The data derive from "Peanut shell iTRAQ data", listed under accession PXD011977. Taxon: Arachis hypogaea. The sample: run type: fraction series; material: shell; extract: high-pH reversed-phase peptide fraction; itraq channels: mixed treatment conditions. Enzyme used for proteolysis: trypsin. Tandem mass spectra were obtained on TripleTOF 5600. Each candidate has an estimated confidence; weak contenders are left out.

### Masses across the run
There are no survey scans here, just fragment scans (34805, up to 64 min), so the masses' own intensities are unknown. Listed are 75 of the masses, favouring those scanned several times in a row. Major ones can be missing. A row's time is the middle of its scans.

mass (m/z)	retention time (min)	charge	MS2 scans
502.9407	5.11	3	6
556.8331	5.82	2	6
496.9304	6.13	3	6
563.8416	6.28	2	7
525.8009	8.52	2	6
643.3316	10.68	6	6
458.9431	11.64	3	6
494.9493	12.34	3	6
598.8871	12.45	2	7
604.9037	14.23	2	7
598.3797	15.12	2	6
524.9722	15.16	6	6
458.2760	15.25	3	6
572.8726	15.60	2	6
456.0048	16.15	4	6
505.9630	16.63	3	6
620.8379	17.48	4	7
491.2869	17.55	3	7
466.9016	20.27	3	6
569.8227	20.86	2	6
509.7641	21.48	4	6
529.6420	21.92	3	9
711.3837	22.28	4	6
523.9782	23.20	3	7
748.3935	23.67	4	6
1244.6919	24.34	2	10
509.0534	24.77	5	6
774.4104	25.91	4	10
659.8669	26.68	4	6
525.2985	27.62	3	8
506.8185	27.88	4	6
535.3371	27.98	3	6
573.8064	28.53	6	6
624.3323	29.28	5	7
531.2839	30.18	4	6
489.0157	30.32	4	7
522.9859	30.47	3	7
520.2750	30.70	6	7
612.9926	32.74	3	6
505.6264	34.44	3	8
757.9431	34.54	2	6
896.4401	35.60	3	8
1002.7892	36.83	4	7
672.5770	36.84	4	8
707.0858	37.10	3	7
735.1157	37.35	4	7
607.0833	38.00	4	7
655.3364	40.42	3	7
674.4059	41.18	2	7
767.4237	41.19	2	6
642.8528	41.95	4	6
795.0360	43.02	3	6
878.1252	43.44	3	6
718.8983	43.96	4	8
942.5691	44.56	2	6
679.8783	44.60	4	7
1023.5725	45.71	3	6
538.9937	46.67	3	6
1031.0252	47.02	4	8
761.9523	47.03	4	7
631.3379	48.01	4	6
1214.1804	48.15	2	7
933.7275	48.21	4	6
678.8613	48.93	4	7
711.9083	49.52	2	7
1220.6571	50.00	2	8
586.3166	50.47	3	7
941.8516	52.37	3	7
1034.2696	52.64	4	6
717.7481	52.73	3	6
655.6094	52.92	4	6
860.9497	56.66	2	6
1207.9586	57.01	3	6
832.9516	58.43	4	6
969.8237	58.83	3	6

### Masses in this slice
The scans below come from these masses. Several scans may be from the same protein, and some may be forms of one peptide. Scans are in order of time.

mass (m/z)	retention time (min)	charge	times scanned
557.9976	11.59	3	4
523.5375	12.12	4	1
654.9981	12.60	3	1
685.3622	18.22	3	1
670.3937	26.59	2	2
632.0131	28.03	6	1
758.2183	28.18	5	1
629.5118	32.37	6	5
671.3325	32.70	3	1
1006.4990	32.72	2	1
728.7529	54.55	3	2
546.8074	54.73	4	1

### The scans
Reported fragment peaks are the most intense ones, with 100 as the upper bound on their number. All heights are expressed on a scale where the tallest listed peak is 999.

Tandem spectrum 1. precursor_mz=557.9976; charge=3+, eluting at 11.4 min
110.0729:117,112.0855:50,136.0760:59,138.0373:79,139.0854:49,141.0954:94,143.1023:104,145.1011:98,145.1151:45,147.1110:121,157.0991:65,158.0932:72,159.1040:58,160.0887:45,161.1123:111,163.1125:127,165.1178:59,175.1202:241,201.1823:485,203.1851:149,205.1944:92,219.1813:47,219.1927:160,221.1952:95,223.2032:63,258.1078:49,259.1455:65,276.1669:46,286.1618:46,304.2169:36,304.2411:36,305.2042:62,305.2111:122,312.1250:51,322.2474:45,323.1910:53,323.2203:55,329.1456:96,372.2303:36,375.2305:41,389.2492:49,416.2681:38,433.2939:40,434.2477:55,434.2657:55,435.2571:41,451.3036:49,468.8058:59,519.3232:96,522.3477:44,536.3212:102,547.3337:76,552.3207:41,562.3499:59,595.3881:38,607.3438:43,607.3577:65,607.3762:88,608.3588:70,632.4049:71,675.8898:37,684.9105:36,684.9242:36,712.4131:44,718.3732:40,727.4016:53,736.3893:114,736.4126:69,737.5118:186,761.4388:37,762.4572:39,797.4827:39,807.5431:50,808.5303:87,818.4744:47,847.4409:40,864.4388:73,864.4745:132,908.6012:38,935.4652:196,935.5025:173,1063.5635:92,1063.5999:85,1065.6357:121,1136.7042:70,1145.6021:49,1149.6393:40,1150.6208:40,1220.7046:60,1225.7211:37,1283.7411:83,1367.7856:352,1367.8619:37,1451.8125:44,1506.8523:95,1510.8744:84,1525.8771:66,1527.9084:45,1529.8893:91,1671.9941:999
Sequence: (itraq8)-K(itraq8)AQEAFLTR
Match confidence: 0.99
Alternatives: none
Peak labels: 112.0855 (imm. R-NH3), 158.0932 (y1-NH3), 175.1202 (y1), 276.1669 (y2), 305.2111 (tag ion), 372.2303 (y3-NH3), 389.2492 (y3), 468.8058 (b3²⁺), 536.3212 (y4), 552.3207 (prec-NH3³⁺), 607.3577 (y5), 736.3893 (y6), 737.5118 (b1), 847.4409 (y7-NH3), 864.4745 (y7), 908.6012 (a3), 935.5025 (y8), 1065.6357 (b4), 1136.7042 (b5), 1283.7411 (b6), 1671.9941 (prec)

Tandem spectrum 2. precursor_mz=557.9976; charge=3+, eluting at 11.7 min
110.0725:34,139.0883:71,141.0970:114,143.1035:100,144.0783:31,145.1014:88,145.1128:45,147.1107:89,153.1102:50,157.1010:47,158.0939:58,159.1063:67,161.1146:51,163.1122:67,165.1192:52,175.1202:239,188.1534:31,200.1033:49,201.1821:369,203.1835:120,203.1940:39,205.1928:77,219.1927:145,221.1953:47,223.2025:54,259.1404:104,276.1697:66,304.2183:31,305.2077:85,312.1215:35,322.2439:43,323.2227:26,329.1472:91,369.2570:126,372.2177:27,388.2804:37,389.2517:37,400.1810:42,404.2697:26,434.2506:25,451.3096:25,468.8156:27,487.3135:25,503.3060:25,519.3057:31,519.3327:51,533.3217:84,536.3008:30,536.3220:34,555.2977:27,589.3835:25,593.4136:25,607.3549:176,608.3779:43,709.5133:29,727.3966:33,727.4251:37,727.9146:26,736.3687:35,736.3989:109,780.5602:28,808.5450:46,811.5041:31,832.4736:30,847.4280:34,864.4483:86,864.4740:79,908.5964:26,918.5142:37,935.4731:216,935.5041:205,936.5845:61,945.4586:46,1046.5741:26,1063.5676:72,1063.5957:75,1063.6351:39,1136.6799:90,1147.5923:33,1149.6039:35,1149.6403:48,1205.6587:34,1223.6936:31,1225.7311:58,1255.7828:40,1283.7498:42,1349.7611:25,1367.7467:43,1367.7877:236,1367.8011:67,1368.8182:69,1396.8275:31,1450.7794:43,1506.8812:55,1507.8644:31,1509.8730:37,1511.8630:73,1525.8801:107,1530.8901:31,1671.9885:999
Same precursor as scan 1 and at about the same time. Recurring here: scan 1's b6, y1, y2, y3, y4, y5, y6 and y8.
Sequence: (itraq8)-K(itraq8)AQEAFLTR
Match confidence: 0.99
Alternatives: none
Peak labels: 158.0939 (y1-NH3), 175.1202 (y1), 259.1404 (y2-NH3), 276.1697 (y2), 329.1472 (AQE internal), 369.2570 (b1²⁺), 372.2177 (y3-NH3), 389.2517 (y3), 400.1810 (AQEA internal), 468.8156 (b3²⁺), 533.3217 (b4²⁺), 536.3220 (y4), 607.3549 (y5), 709.5133 (a1), 736.3989 (y6), 780.5602 (a2), 808.5450 (b2), 847.4280 (y7-NH3), 864.4483 (y7), 908.5964 (a3), 935.5041 (y8), 1136.6799 (b5), 1283.7498 (b6), 1396.8275 (b7), 1671.9885 (prec)

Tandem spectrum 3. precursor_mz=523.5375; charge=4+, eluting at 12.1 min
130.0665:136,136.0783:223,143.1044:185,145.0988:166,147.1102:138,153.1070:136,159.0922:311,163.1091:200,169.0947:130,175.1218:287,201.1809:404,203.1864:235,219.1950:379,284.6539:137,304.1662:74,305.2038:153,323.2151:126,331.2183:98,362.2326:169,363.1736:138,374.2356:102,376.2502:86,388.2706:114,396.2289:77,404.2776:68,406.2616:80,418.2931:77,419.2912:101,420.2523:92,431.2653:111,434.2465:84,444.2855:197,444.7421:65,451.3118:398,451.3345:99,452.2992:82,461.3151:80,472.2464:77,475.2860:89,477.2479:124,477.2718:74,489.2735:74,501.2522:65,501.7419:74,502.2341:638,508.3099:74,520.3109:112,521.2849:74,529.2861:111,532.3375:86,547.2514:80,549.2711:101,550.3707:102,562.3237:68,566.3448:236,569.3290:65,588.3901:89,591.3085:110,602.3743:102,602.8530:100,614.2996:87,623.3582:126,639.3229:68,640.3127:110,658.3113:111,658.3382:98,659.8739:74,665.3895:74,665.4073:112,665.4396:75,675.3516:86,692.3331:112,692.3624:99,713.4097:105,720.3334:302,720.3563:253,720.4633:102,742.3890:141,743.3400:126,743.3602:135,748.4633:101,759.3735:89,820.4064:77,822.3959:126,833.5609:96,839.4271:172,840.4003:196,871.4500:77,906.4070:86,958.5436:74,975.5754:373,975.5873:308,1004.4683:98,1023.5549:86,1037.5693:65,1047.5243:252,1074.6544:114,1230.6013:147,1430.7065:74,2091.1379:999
Sequence: (itraq8)-RLSSINVENVETNRR
Match confidence: 0.90
Alternatives: none
Peak labels: 175.1218 (y1), 331.2183 (y2), 444.7421 (y7²⁺), 461.3151 (b1), 529.2861 (y4-NH3), 658.3382 (y5-NH3), 675.3516 (y5), 720.4633 (a4), 748.4633 (b4), 759.3735 (y13²⁺), 871.4500 (y7-NH3), 958.5436 (b6-NH3), 975.5873 (b6), 1074.6544 (b7), 1230.6013 (y10), 1430.7065 (y12)

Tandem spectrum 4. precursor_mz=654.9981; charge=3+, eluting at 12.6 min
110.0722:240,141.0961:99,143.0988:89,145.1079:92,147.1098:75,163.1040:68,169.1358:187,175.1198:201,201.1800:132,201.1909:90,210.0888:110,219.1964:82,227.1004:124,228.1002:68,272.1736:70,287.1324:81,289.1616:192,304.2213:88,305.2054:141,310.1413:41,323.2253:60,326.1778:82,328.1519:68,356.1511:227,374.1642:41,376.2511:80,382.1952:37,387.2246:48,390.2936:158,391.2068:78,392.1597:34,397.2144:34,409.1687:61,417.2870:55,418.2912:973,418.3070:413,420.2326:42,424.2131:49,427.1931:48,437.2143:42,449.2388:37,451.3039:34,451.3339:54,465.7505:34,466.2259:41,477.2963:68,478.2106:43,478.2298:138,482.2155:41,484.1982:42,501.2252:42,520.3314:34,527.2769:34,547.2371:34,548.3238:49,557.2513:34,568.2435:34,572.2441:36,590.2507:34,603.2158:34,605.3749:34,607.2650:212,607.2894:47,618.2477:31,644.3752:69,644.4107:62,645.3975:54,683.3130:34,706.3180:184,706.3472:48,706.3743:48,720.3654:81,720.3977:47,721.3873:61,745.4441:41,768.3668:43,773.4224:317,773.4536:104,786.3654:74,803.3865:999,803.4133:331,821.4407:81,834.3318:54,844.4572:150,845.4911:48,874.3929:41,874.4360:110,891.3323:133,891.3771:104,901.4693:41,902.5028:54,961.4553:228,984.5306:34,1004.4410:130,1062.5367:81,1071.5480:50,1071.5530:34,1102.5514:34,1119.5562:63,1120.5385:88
Sequence: (itraq8)-LPEEAGTSAPVESSER
Match confidence: 0.99
Alternatives: none
Peak labels: 175.1198 (y1), 287.1324 (y2-NH3), 374.1642 (y3-NH3), 418.2912 (b1), 478.2298 (y4), 590.2507 (y5-NH3), 607.2650 (y5), 706.3472 (y6), 773.4224 (b4), 786.3654 (y7-NH3), 803.3865 (y7), 844.4572 (b5), 874.4360 (y8), 961.4553 (y9), 984.5306 (b7-H2O), 1071.5530 (b8-H2O)

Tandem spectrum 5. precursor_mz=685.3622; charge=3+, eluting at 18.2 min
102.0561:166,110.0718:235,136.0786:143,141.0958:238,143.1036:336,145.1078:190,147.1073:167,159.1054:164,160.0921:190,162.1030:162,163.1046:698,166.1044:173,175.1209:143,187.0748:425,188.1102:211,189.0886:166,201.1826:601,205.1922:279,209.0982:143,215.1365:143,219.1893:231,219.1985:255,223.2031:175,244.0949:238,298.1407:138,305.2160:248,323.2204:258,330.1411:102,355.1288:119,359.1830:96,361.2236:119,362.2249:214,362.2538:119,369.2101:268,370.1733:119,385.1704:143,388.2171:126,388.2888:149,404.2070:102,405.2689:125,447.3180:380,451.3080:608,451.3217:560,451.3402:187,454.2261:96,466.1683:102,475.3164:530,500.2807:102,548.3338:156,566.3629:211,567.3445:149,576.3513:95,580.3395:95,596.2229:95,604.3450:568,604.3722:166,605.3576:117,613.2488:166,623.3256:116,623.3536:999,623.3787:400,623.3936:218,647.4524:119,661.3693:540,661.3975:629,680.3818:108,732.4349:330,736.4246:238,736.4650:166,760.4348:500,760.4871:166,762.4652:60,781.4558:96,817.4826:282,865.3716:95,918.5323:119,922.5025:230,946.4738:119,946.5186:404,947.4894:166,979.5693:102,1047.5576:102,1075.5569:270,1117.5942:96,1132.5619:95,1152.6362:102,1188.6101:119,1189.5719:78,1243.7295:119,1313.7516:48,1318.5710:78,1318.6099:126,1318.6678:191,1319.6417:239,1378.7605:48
Sequence: (itraq8)-GLEGVGEEGGEIGDK(itraq8)
Match confidence: 0.95
Alternatives: none
Peak labels: 102.0561 (imm. E), 244.0949 (EGG internal), 305.2160 (tag ion), 447.3180 (a2), 451.3217 (y1), 475.3164 (b2), 548.3338 (y2-H2O), 604.3722 (b3), 605.3576 (y3-H2O), 623.3787 (y3), 661.3693 (b4), 736.4650 (y4), 817.4826 (b6), 922.5025 (y6), 946.5186 (b7), 1075.5569 (b8), 1132.5619 (b9), 1318.6678 (b11)

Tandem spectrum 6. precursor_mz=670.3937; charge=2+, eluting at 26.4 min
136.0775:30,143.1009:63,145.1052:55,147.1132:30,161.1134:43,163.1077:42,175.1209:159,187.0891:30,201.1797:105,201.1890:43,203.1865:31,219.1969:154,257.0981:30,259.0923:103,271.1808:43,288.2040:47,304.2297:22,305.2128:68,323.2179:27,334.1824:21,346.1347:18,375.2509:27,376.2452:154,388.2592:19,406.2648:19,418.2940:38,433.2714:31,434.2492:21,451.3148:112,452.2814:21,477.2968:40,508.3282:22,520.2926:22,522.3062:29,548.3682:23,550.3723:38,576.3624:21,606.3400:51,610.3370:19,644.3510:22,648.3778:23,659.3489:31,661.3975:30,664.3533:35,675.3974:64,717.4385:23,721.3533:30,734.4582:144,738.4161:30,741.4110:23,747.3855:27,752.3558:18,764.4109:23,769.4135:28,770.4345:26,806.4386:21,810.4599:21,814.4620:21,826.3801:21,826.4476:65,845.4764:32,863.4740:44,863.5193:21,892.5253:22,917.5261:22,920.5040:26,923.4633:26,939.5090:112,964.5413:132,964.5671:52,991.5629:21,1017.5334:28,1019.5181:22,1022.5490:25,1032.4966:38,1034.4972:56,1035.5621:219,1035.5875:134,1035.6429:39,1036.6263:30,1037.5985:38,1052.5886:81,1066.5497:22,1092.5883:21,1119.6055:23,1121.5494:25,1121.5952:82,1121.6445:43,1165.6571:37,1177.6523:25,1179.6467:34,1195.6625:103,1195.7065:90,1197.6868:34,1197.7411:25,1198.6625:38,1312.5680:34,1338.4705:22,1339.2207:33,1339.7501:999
Sequence: (itraq8)-ATEYGIILR
Match confidence: 0.99
Alternatives: none
Peak labels: 136.0775 (imm. Y), 175.1209 (y1), 271.1808 (y2-NH3), 288.2040 (y2), 305.2128 (tag ion), 376.2452 (b1), 477.2968 (b2), 606.3400 (b3), 661.3975 (prec-H2O²⁺), 717.4385 (y6-NH3), 734.4582 (y6), 741.4110 (a4), 769.4135 (b4), 845.4764 (y7-H2O), 939.5090 (b6), 964.5413 (y8), 1052.5886 (b7), 1165.6571 (b8)

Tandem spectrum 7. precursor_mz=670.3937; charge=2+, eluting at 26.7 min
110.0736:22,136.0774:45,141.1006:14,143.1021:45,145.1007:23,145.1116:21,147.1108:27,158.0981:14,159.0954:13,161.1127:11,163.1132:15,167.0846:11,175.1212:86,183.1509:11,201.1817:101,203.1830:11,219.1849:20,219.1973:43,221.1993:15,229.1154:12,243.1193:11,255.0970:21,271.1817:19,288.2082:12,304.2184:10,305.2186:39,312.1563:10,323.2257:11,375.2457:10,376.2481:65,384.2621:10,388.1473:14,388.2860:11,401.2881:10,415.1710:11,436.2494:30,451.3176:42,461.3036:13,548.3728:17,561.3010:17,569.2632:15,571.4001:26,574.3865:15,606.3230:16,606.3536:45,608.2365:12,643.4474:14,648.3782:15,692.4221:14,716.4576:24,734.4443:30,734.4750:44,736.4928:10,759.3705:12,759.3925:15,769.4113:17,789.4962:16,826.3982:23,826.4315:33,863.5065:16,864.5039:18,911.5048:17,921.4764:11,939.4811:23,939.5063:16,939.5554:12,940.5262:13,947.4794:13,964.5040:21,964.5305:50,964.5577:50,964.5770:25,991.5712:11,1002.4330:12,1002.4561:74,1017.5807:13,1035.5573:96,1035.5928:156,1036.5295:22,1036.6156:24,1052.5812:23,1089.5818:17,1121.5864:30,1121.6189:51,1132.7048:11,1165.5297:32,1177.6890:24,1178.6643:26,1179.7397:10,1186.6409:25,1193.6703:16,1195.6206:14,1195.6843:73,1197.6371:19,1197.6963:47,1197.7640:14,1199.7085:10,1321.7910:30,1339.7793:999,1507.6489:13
Same precursor as scan 6 and at about the same time. Shared peaks include scan 6's b3, b4, b6, b7, y1, y2, y6 and y8.
Sequence: (itraq8)-ATEYGIILR
Match confidence: 0.90
Alternatives: none
Peak labels: 136.0774 (imm. Y), 175.1212 (y1), 271.1817 (y2-NH3), 288.2082 (y2), 376.2481 (b1), 384.2621 (y3-NH3), 401.2881 (y3), 571.4001 (y5), 606.3536 (b3), 734.4443 (y6), 769.4113 (b4), 826.4315 (b5), 863.5065 (y7), 864.5039 (y7 iso1), 939.5063 (b6), 964.5577 (y8), 1052.5812 (b7)

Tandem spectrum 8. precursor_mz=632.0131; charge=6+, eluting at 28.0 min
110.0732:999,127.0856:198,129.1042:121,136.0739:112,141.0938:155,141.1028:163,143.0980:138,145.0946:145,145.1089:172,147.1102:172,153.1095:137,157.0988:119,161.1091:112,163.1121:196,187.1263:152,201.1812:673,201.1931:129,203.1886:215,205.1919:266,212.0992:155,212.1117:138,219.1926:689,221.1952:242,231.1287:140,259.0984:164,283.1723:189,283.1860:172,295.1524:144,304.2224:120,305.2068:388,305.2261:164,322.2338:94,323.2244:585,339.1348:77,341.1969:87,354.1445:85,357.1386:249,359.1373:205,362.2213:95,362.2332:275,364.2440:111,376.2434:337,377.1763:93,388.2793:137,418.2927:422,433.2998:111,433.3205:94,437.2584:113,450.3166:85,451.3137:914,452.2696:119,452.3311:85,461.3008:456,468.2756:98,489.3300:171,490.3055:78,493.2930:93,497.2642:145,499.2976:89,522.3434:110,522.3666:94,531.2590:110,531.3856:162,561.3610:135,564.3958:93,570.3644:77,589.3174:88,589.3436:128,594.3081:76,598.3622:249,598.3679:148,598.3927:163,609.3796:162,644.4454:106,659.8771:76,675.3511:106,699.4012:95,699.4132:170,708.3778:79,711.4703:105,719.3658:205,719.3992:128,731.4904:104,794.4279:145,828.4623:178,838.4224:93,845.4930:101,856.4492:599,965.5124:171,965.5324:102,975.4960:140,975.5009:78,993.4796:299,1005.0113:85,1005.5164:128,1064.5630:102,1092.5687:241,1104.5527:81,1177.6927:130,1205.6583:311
Sequence: (itraq8)-ALN(deam)DHHVLLEGTLLK(itraq8)PNM(ox)VTPGSDSAK(itraq8)
Match confidence: 0.60
Alternatives: (itraq8)-ALN(deam)DHHVLLEGTLLK(itraq8)P(ox)NMVTPGSDSAK(itraq8) (0.05); (itraq8)-ALN(deam)DHHVLLEGTLLK(itraq8)PNMVTP(ox)GSDSAK(itraq8) (0.05)
The doubt is over which residue is modified.
Peak labels for the first candidate: 110.0732 (imm. H), 357.1386 (PGSD internal), 359.1373 (PNM(ox) internal), 376.2434 (b1), 451.3137 (y1), 489.3300 (b2), 497.2642 (b6²⁺), 609.3796 (y3), 659.8771 (b9²⁺), 719.3992 (b4), 794.4279 (y5-NH3), 838.4224 (b5-H2O), 856.4492 (b5), 965.5124 (y7), 975.4960 (b6-H2O), 1092.5687 (b7), 1205.6583 (b8)

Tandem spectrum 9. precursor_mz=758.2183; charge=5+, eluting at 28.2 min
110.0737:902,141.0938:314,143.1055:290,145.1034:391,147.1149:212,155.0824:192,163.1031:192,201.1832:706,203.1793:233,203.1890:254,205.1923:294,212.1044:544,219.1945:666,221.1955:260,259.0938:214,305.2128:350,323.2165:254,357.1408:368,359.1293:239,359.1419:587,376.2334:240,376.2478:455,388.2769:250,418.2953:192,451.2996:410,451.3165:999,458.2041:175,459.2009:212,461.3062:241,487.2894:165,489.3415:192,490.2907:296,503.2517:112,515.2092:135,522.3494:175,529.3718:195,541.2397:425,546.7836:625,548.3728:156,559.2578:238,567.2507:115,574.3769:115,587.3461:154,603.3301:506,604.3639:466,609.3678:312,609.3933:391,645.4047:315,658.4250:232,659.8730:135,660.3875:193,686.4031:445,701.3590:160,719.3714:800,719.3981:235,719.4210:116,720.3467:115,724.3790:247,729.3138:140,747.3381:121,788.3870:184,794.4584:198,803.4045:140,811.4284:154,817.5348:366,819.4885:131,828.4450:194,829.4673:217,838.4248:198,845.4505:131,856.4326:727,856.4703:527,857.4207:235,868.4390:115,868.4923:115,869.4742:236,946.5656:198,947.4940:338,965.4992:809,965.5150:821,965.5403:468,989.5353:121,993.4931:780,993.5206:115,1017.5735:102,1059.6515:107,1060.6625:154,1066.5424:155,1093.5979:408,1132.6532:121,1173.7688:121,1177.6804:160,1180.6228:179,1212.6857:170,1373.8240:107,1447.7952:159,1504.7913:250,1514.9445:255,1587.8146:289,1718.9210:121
Sequence: (itraq8)-ALN(deam)DHHVLLEGTLLK(itraq8)PNM(ox)VTPGSDSAK(itraq8)
Match confidence: 0.85
Alternatives: (itraq8)-ALN(deam)DHHVLLEGTLLK(itraq8)P(ox)NMVTPGSDSAK(itraq8) (0.10)
The doubt is over which residue is modified.
Peak labels for the first candidate: 110.0737 (imm. H), 305.2128 (tag ion), 357.1408 (PGSD internal), 376.2478 (b1), 451.3165 (y1), 458.2041 (PNM(ox)V internal), 489.3415 (b2), 515.2092 (PGSDSA internal), 522.3494 (y2), 546.7836 (b7²⁺), 603.3301 (b8²⁺), 604.3639 (b3), 609.3933 (y3), 659.8730 (b9²⁺), 719.3981 (b4), 724.3790 (b10²⁺), 811.4284 (y5), 828.4450 (a5), 838.4248 (b5-H2O), 856.4326 (b5), 947.4940 (y7-H2O), 965.4992 (a6), 965.5150 (y7), 993.4931 (b6), 1066.5424 (y8), 1132.6532 (b15²⁺), 1447.7952 (b10), 1504.7913 (b11), 1587.8146 (b12-H2O), 1718.9210 (b13)

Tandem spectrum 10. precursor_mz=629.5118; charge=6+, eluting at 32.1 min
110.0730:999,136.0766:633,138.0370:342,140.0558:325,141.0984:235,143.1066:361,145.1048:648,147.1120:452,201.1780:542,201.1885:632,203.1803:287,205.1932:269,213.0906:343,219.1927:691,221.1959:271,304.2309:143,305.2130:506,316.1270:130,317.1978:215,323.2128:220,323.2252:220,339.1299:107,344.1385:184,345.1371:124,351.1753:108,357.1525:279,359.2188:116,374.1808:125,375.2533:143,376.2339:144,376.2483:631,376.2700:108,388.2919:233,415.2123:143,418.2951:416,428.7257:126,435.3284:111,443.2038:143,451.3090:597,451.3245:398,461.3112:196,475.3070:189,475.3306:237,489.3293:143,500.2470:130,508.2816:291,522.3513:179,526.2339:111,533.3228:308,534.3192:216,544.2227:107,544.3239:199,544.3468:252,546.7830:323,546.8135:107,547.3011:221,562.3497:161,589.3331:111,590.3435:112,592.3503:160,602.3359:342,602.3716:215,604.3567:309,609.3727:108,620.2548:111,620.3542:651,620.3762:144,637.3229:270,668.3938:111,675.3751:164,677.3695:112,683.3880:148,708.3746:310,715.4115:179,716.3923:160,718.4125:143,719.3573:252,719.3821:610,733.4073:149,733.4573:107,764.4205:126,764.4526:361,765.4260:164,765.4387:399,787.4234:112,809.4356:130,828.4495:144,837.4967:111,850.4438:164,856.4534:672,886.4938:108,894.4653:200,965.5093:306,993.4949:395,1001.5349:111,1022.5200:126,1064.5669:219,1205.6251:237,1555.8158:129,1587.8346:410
Sequence: (itraq8)-ALN(deam)DHHVLLEGTLLK(itraq8)PNMVTPGSDSAK(itraq8) isolated at M+1
Match confidence: 0.50
Alternatives: (itraq8)-ALN(deam)DHHVLLEGTLLK(itraq8)PN(deam)MVTPGSDSAK(itraq8) (0.35)
Either deamidation, or the instrument picked a heavier isotope.
Peak labels for the first candidate: 110.0730 (imm. H), 305.2130 (tag ion), 376.2483 (b1), 428.7257 (b5²⁺), 451.3245 (y1), 489.3293 (b2), 522.3513 (y2), 546.7830 (b7²⁺), 592.3503 (y3-NH3), 604.3567 (b3), 609.3727 (y3), 719.3821 (b4), 828.4495 (a5), 850.4438 (y6-H2O), 856.4534 (b5), 965.5093 (y7), 993.4949 (b6), 1205.6251 (b8), 1587.8346 (b12-H2O)

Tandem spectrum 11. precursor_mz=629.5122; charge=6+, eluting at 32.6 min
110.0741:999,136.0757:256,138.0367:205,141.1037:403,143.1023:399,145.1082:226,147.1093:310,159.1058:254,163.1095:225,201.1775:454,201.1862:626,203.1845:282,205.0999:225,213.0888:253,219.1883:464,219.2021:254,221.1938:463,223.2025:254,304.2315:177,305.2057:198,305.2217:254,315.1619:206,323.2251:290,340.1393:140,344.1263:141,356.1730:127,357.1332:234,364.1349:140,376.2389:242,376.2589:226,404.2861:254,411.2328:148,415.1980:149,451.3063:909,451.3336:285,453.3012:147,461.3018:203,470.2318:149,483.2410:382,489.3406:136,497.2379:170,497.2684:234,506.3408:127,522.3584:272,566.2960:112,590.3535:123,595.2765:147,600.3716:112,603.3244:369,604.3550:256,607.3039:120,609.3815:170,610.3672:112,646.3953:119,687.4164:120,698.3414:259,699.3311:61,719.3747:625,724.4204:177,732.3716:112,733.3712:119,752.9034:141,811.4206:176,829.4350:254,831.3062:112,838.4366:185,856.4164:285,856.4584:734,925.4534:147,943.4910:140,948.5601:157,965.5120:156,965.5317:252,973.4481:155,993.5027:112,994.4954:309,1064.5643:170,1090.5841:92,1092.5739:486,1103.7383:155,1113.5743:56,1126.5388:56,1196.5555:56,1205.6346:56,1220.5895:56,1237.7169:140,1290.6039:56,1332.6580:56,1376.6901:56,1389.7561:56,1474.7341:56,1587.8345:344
Sequence: (itraq8)-ALN(deam)DHHVLLEGTLLK(itraq8)PNMVTPGSDSAK(itraq8) isolated at M+1
Match confidence: 0.55
Alternatives: (itraq8)-ALN(deam)DHHVLLEGTLLK(itraq8)PN(deam)MVTPGSDSAK(itraq8) (0.35)
Either deamidation, or the instrument picked a heavier isotope.
Peak labels for the first candidate: 110.0741 (imm. H), 489.3406 (b2), 522.3584 (y2), 603.3244 (b8²⁺), 604.3550 (b3), 609.3815 (y3), 719.3747 (b4), 724.4204 (y4), 752.9034 (b11²⁺), 838.4366 (b5-H2O), 856.4584 (b5), 965.5120 (y7), 993.5027 (b6), 1092.5739 (b7), 1205.6346 (b8), 1587.8345 (b12-H2O)

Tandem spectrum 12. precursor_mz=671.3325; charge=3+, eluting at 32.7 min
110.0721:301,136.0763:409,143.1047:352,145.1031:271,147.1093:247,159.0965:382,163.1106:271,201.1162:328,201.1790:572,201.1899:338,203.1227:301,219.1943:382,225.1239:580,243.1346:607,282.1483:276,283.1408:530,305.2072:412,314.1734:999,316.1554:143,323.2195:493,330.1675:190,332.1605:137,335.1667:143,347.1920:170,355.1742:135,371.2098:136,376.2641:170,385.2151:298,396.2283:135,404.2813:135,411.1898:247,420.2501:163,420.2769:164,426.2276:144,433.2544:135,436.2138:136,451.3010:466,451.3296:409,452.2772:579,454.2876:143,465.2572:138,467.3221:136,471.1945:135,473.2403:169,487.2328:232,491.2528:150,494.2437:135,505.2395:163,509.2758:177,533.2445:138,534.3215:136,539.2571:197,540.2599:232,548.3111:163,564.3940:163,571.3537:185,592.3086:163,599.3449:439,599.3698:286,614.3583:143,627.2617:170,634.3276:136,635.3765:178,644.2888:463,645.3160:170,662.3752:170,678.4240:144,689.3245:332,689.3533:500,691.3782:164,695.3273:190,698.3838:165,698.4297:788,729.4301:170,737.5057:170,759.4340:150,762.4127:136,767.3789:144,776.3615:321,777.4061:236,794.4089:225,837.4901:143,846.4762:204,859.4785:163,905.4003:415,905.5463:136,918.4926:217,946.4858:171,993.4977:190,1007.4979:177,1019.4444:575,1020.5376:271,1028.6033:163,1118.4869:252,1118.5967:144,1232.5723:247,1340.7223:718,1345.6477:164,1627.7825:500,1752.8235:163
Sequence: (ac)-SIAAPGQLNVNESPSWGSR
Match confidence: 0.99
Alternatives: none
Peak labels: 225.1239 (b2-H2O), 243.1346 (b2), 283.1408 (PGQ internal), 314.1734 (b3), 385.2151 (b4), 487.2328 (y4-H2O), 689.3245 (y6), 762.4127 (b8-H2O), 776.3615 (y7), 905.4003 (y8), 1019.4444 (y9), 1232.5723 (y11), 1345.6477 (y12), 1627.7825 (y15), 1752.8235 (y17-NH3)

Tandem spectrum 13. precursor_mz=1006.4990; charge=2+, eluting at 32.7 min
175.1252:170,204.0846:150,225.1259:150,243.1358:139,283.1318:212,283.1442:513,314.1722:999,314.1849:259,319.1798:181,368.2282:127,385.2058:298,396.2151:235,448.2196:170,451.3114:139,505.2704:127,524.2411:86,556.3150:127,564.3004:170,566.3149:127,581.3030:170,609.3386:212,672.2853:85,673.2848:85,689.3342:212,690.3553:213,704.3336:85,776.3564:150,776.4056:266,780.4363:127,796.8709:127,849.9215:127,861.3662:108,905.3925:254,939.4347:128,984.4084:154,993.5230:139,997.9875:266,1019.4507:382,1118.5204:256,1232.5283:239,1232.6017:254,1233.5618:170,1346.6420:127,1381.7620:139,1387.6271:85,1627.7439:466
Same neutral mass as scan 12, at another charge and at about the same time. Recurring here: scan 12's b2, b3, b4, y6, y7 and y9.
Sequence: (ac)-SIAAPGQLNVNESPSWGSR
Match confidence: 0.90
Alternatives: none
Peak labels: 225.1259 (b2-H2O), 243.1358 (b2), 314.1722 (b3), 385.2058 (b4), 689.3342 (y6), 776.3564 (y7), 780.4363 (b8), 849.9215 (y16²⁺), 993.5230 (b10), 997.9875 (prec-NH3²⁺), 1019.4507 (y9), 1118.5204 (y10)

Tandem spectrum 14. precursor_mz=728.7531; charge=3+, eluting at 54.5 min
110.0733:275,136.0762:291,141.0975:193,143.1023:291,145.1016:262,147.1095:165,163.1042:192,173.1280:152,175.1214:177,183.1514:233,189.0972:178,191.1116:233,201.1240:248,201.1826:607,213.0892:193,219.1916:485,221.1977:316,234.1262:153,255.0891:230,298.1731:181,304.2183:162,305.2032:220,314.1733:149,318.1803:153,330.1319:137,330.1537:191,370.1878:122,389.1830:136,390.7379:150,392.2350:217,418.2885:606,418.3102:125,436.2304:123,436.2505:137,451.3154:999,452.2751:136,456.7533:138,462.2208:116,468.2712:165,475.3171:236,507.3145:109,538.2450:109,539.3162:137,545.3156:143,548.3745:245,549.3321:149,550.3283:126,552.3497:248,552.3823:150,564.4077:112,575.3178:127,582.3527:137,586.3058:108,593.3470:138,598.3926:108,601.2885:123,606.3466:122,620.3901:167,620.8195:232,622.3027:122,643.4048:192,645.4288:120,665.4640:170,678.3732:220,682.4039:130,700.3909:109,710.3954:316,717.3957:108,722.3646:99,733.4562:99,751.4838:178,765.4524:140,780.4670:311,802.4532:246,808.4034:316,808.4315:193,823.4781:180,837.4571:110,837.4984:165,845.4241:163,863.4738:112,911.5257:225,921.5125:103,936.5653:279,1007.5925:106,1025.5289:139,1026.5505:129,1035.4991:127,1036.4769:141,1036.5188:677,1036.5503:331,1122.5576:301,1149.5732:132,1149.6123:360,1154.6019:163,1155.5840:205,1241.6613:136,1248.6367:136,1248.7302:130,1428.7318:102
Sequence: (itraq8)-MLGSDIDLVVGDITK(itraq8)
Match confidence: 0.99
Alternatives: none
Peak labels: 390.7379 (y4²⁺), 436.2505 (b1), 451.3154 (y1), 549.3321 (b2), 606.3466 (b3), 780.4670 (y4), 808.4315 (b5), 837.4984 (y5), 921.5125 (b6), 936.5653 (y6), 1036.5188 (b7), 1149.6123 (b8)

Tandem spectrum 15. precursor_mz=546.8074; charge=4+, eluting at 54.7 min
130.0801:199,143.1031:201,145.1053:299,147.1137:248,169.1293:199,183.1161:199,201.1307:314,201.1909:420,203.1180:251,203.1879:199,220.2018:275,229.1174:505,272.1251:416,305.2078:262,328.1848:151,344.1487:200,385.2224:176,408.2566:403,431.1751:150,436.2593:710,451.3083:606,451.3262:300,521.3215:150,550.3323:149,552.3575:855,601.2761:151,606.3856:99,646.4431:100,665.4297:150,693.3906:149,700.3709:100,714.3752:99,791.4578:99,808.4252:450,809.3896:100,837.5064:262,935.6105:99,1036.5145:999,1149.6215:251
Same neutral mass as scan 14, at another charge and at about the same time. Shared peaks include that scan's b1, b5, b7, b8, y1 and y5.
Sequence: (itraq8)-MLGSDIDLVVGDITK(itraq8)
Match confidence: 0.99
Alternatives: none
Peak labels: 272.1251 (VGD internal), 344.1487 (DID internal), 408.2566 (a1), 436.2593 (b1), 451.3262 (y1), 552.3575 (y2), 693.3906 (b4), 808.4252 (b5), 837.5064 (y5), 1036.5145 (b7), 1149.6215 (b8)

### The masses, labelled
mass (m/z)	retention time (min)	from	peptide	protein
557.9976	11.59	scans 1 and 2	(itraq8)-K(itraq8)AQEAFLTR	Fructose-bisphosphate aldolase (T2B9M0)
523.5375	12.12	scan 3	(itraq8)-RLSSINVENVETNRR	Fructose-bisphosphate aldolase (T2B9M0)
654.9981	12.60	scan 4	(itraq8)-LPEEAGTSAPVESSER	Agenet domain-containing protein (A0A445D6S5)
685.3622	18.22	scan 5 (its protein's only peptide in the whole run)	(itraq8)-GLEGVGEEGGEIGDK(itraq8)	C3H1-type domain-containing protein (A0A445EQT6) (rests on one peptide)
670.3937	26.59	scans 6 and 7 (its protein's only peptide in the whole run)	(itraq8)-ATEYGIILR	Cupin type-1 domain-containing protein (A0A445E4H2) (rests on one peptide)
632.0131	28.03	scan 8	(itraq8)-ALN(deam)DHHVLLEGTLLK(itraq8)PNM(ox)VTPGSDSAK(itraq8) (uncertain)	Fructose-bisphosphate aldolase (T2B9M0), if the peptide is right
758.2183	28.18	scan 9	(itraq8)-ALN(deam)DHHVLLEGTLLK(itraq8)PNM(ox)VTPGSDSAK(itraq8) (site uncertain)	Fructose-bisphosphate aldolase (T2B9M0)
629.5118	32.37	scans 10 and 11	(itraq8)-ALN(deam)DHHVLLEGTLLK(itraq8)PNMVTPGSDSAK(itraq8) isolated at M+1 (uncertain)	Fructose-bisphosphate aldolase (T2B9M0)
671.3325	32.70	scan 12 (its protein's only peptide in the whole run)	(ac)-SIAAPGQLNVNESPSWGSR	Protein kinase domain-containing protein (A0A445C475) (rests on one peptide)
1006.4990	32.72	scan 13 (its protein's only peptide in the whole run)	(ac)-SIAAPGQLNVNESPSWGSR	Protein kinase domain-containing protein (A0A445C475) (rests on one peptide)
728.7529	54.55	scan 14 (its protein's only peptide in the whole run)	(itraq8)-MLGSDIDLVVGDITK(itraq8)	NADH:ubiquinone oxidoreductase intermediate-associated protein 30 domain-containing protein (A0A444XBU1) (rests on one peptide)
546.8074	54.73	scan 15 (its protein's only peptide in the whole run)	(itraq8)-MLGSDIDLVVGDITK(itraq8)	NADH:ubiquinone oxidoreductase intermediate-associated protein 30 domain-containing protein (A0A444XBU1) (rests on one peptide)

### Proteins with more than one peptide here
- Scans 1, 2, 3, 9, 10 and 11: 3 peptides of Fructose-bisphosphate aldolase (Ahy_A07g032979, T2B9M0). These scans cover residues 39-53, 211-237 and 317-325 of its 358 residues. Scan 8 may belong here too.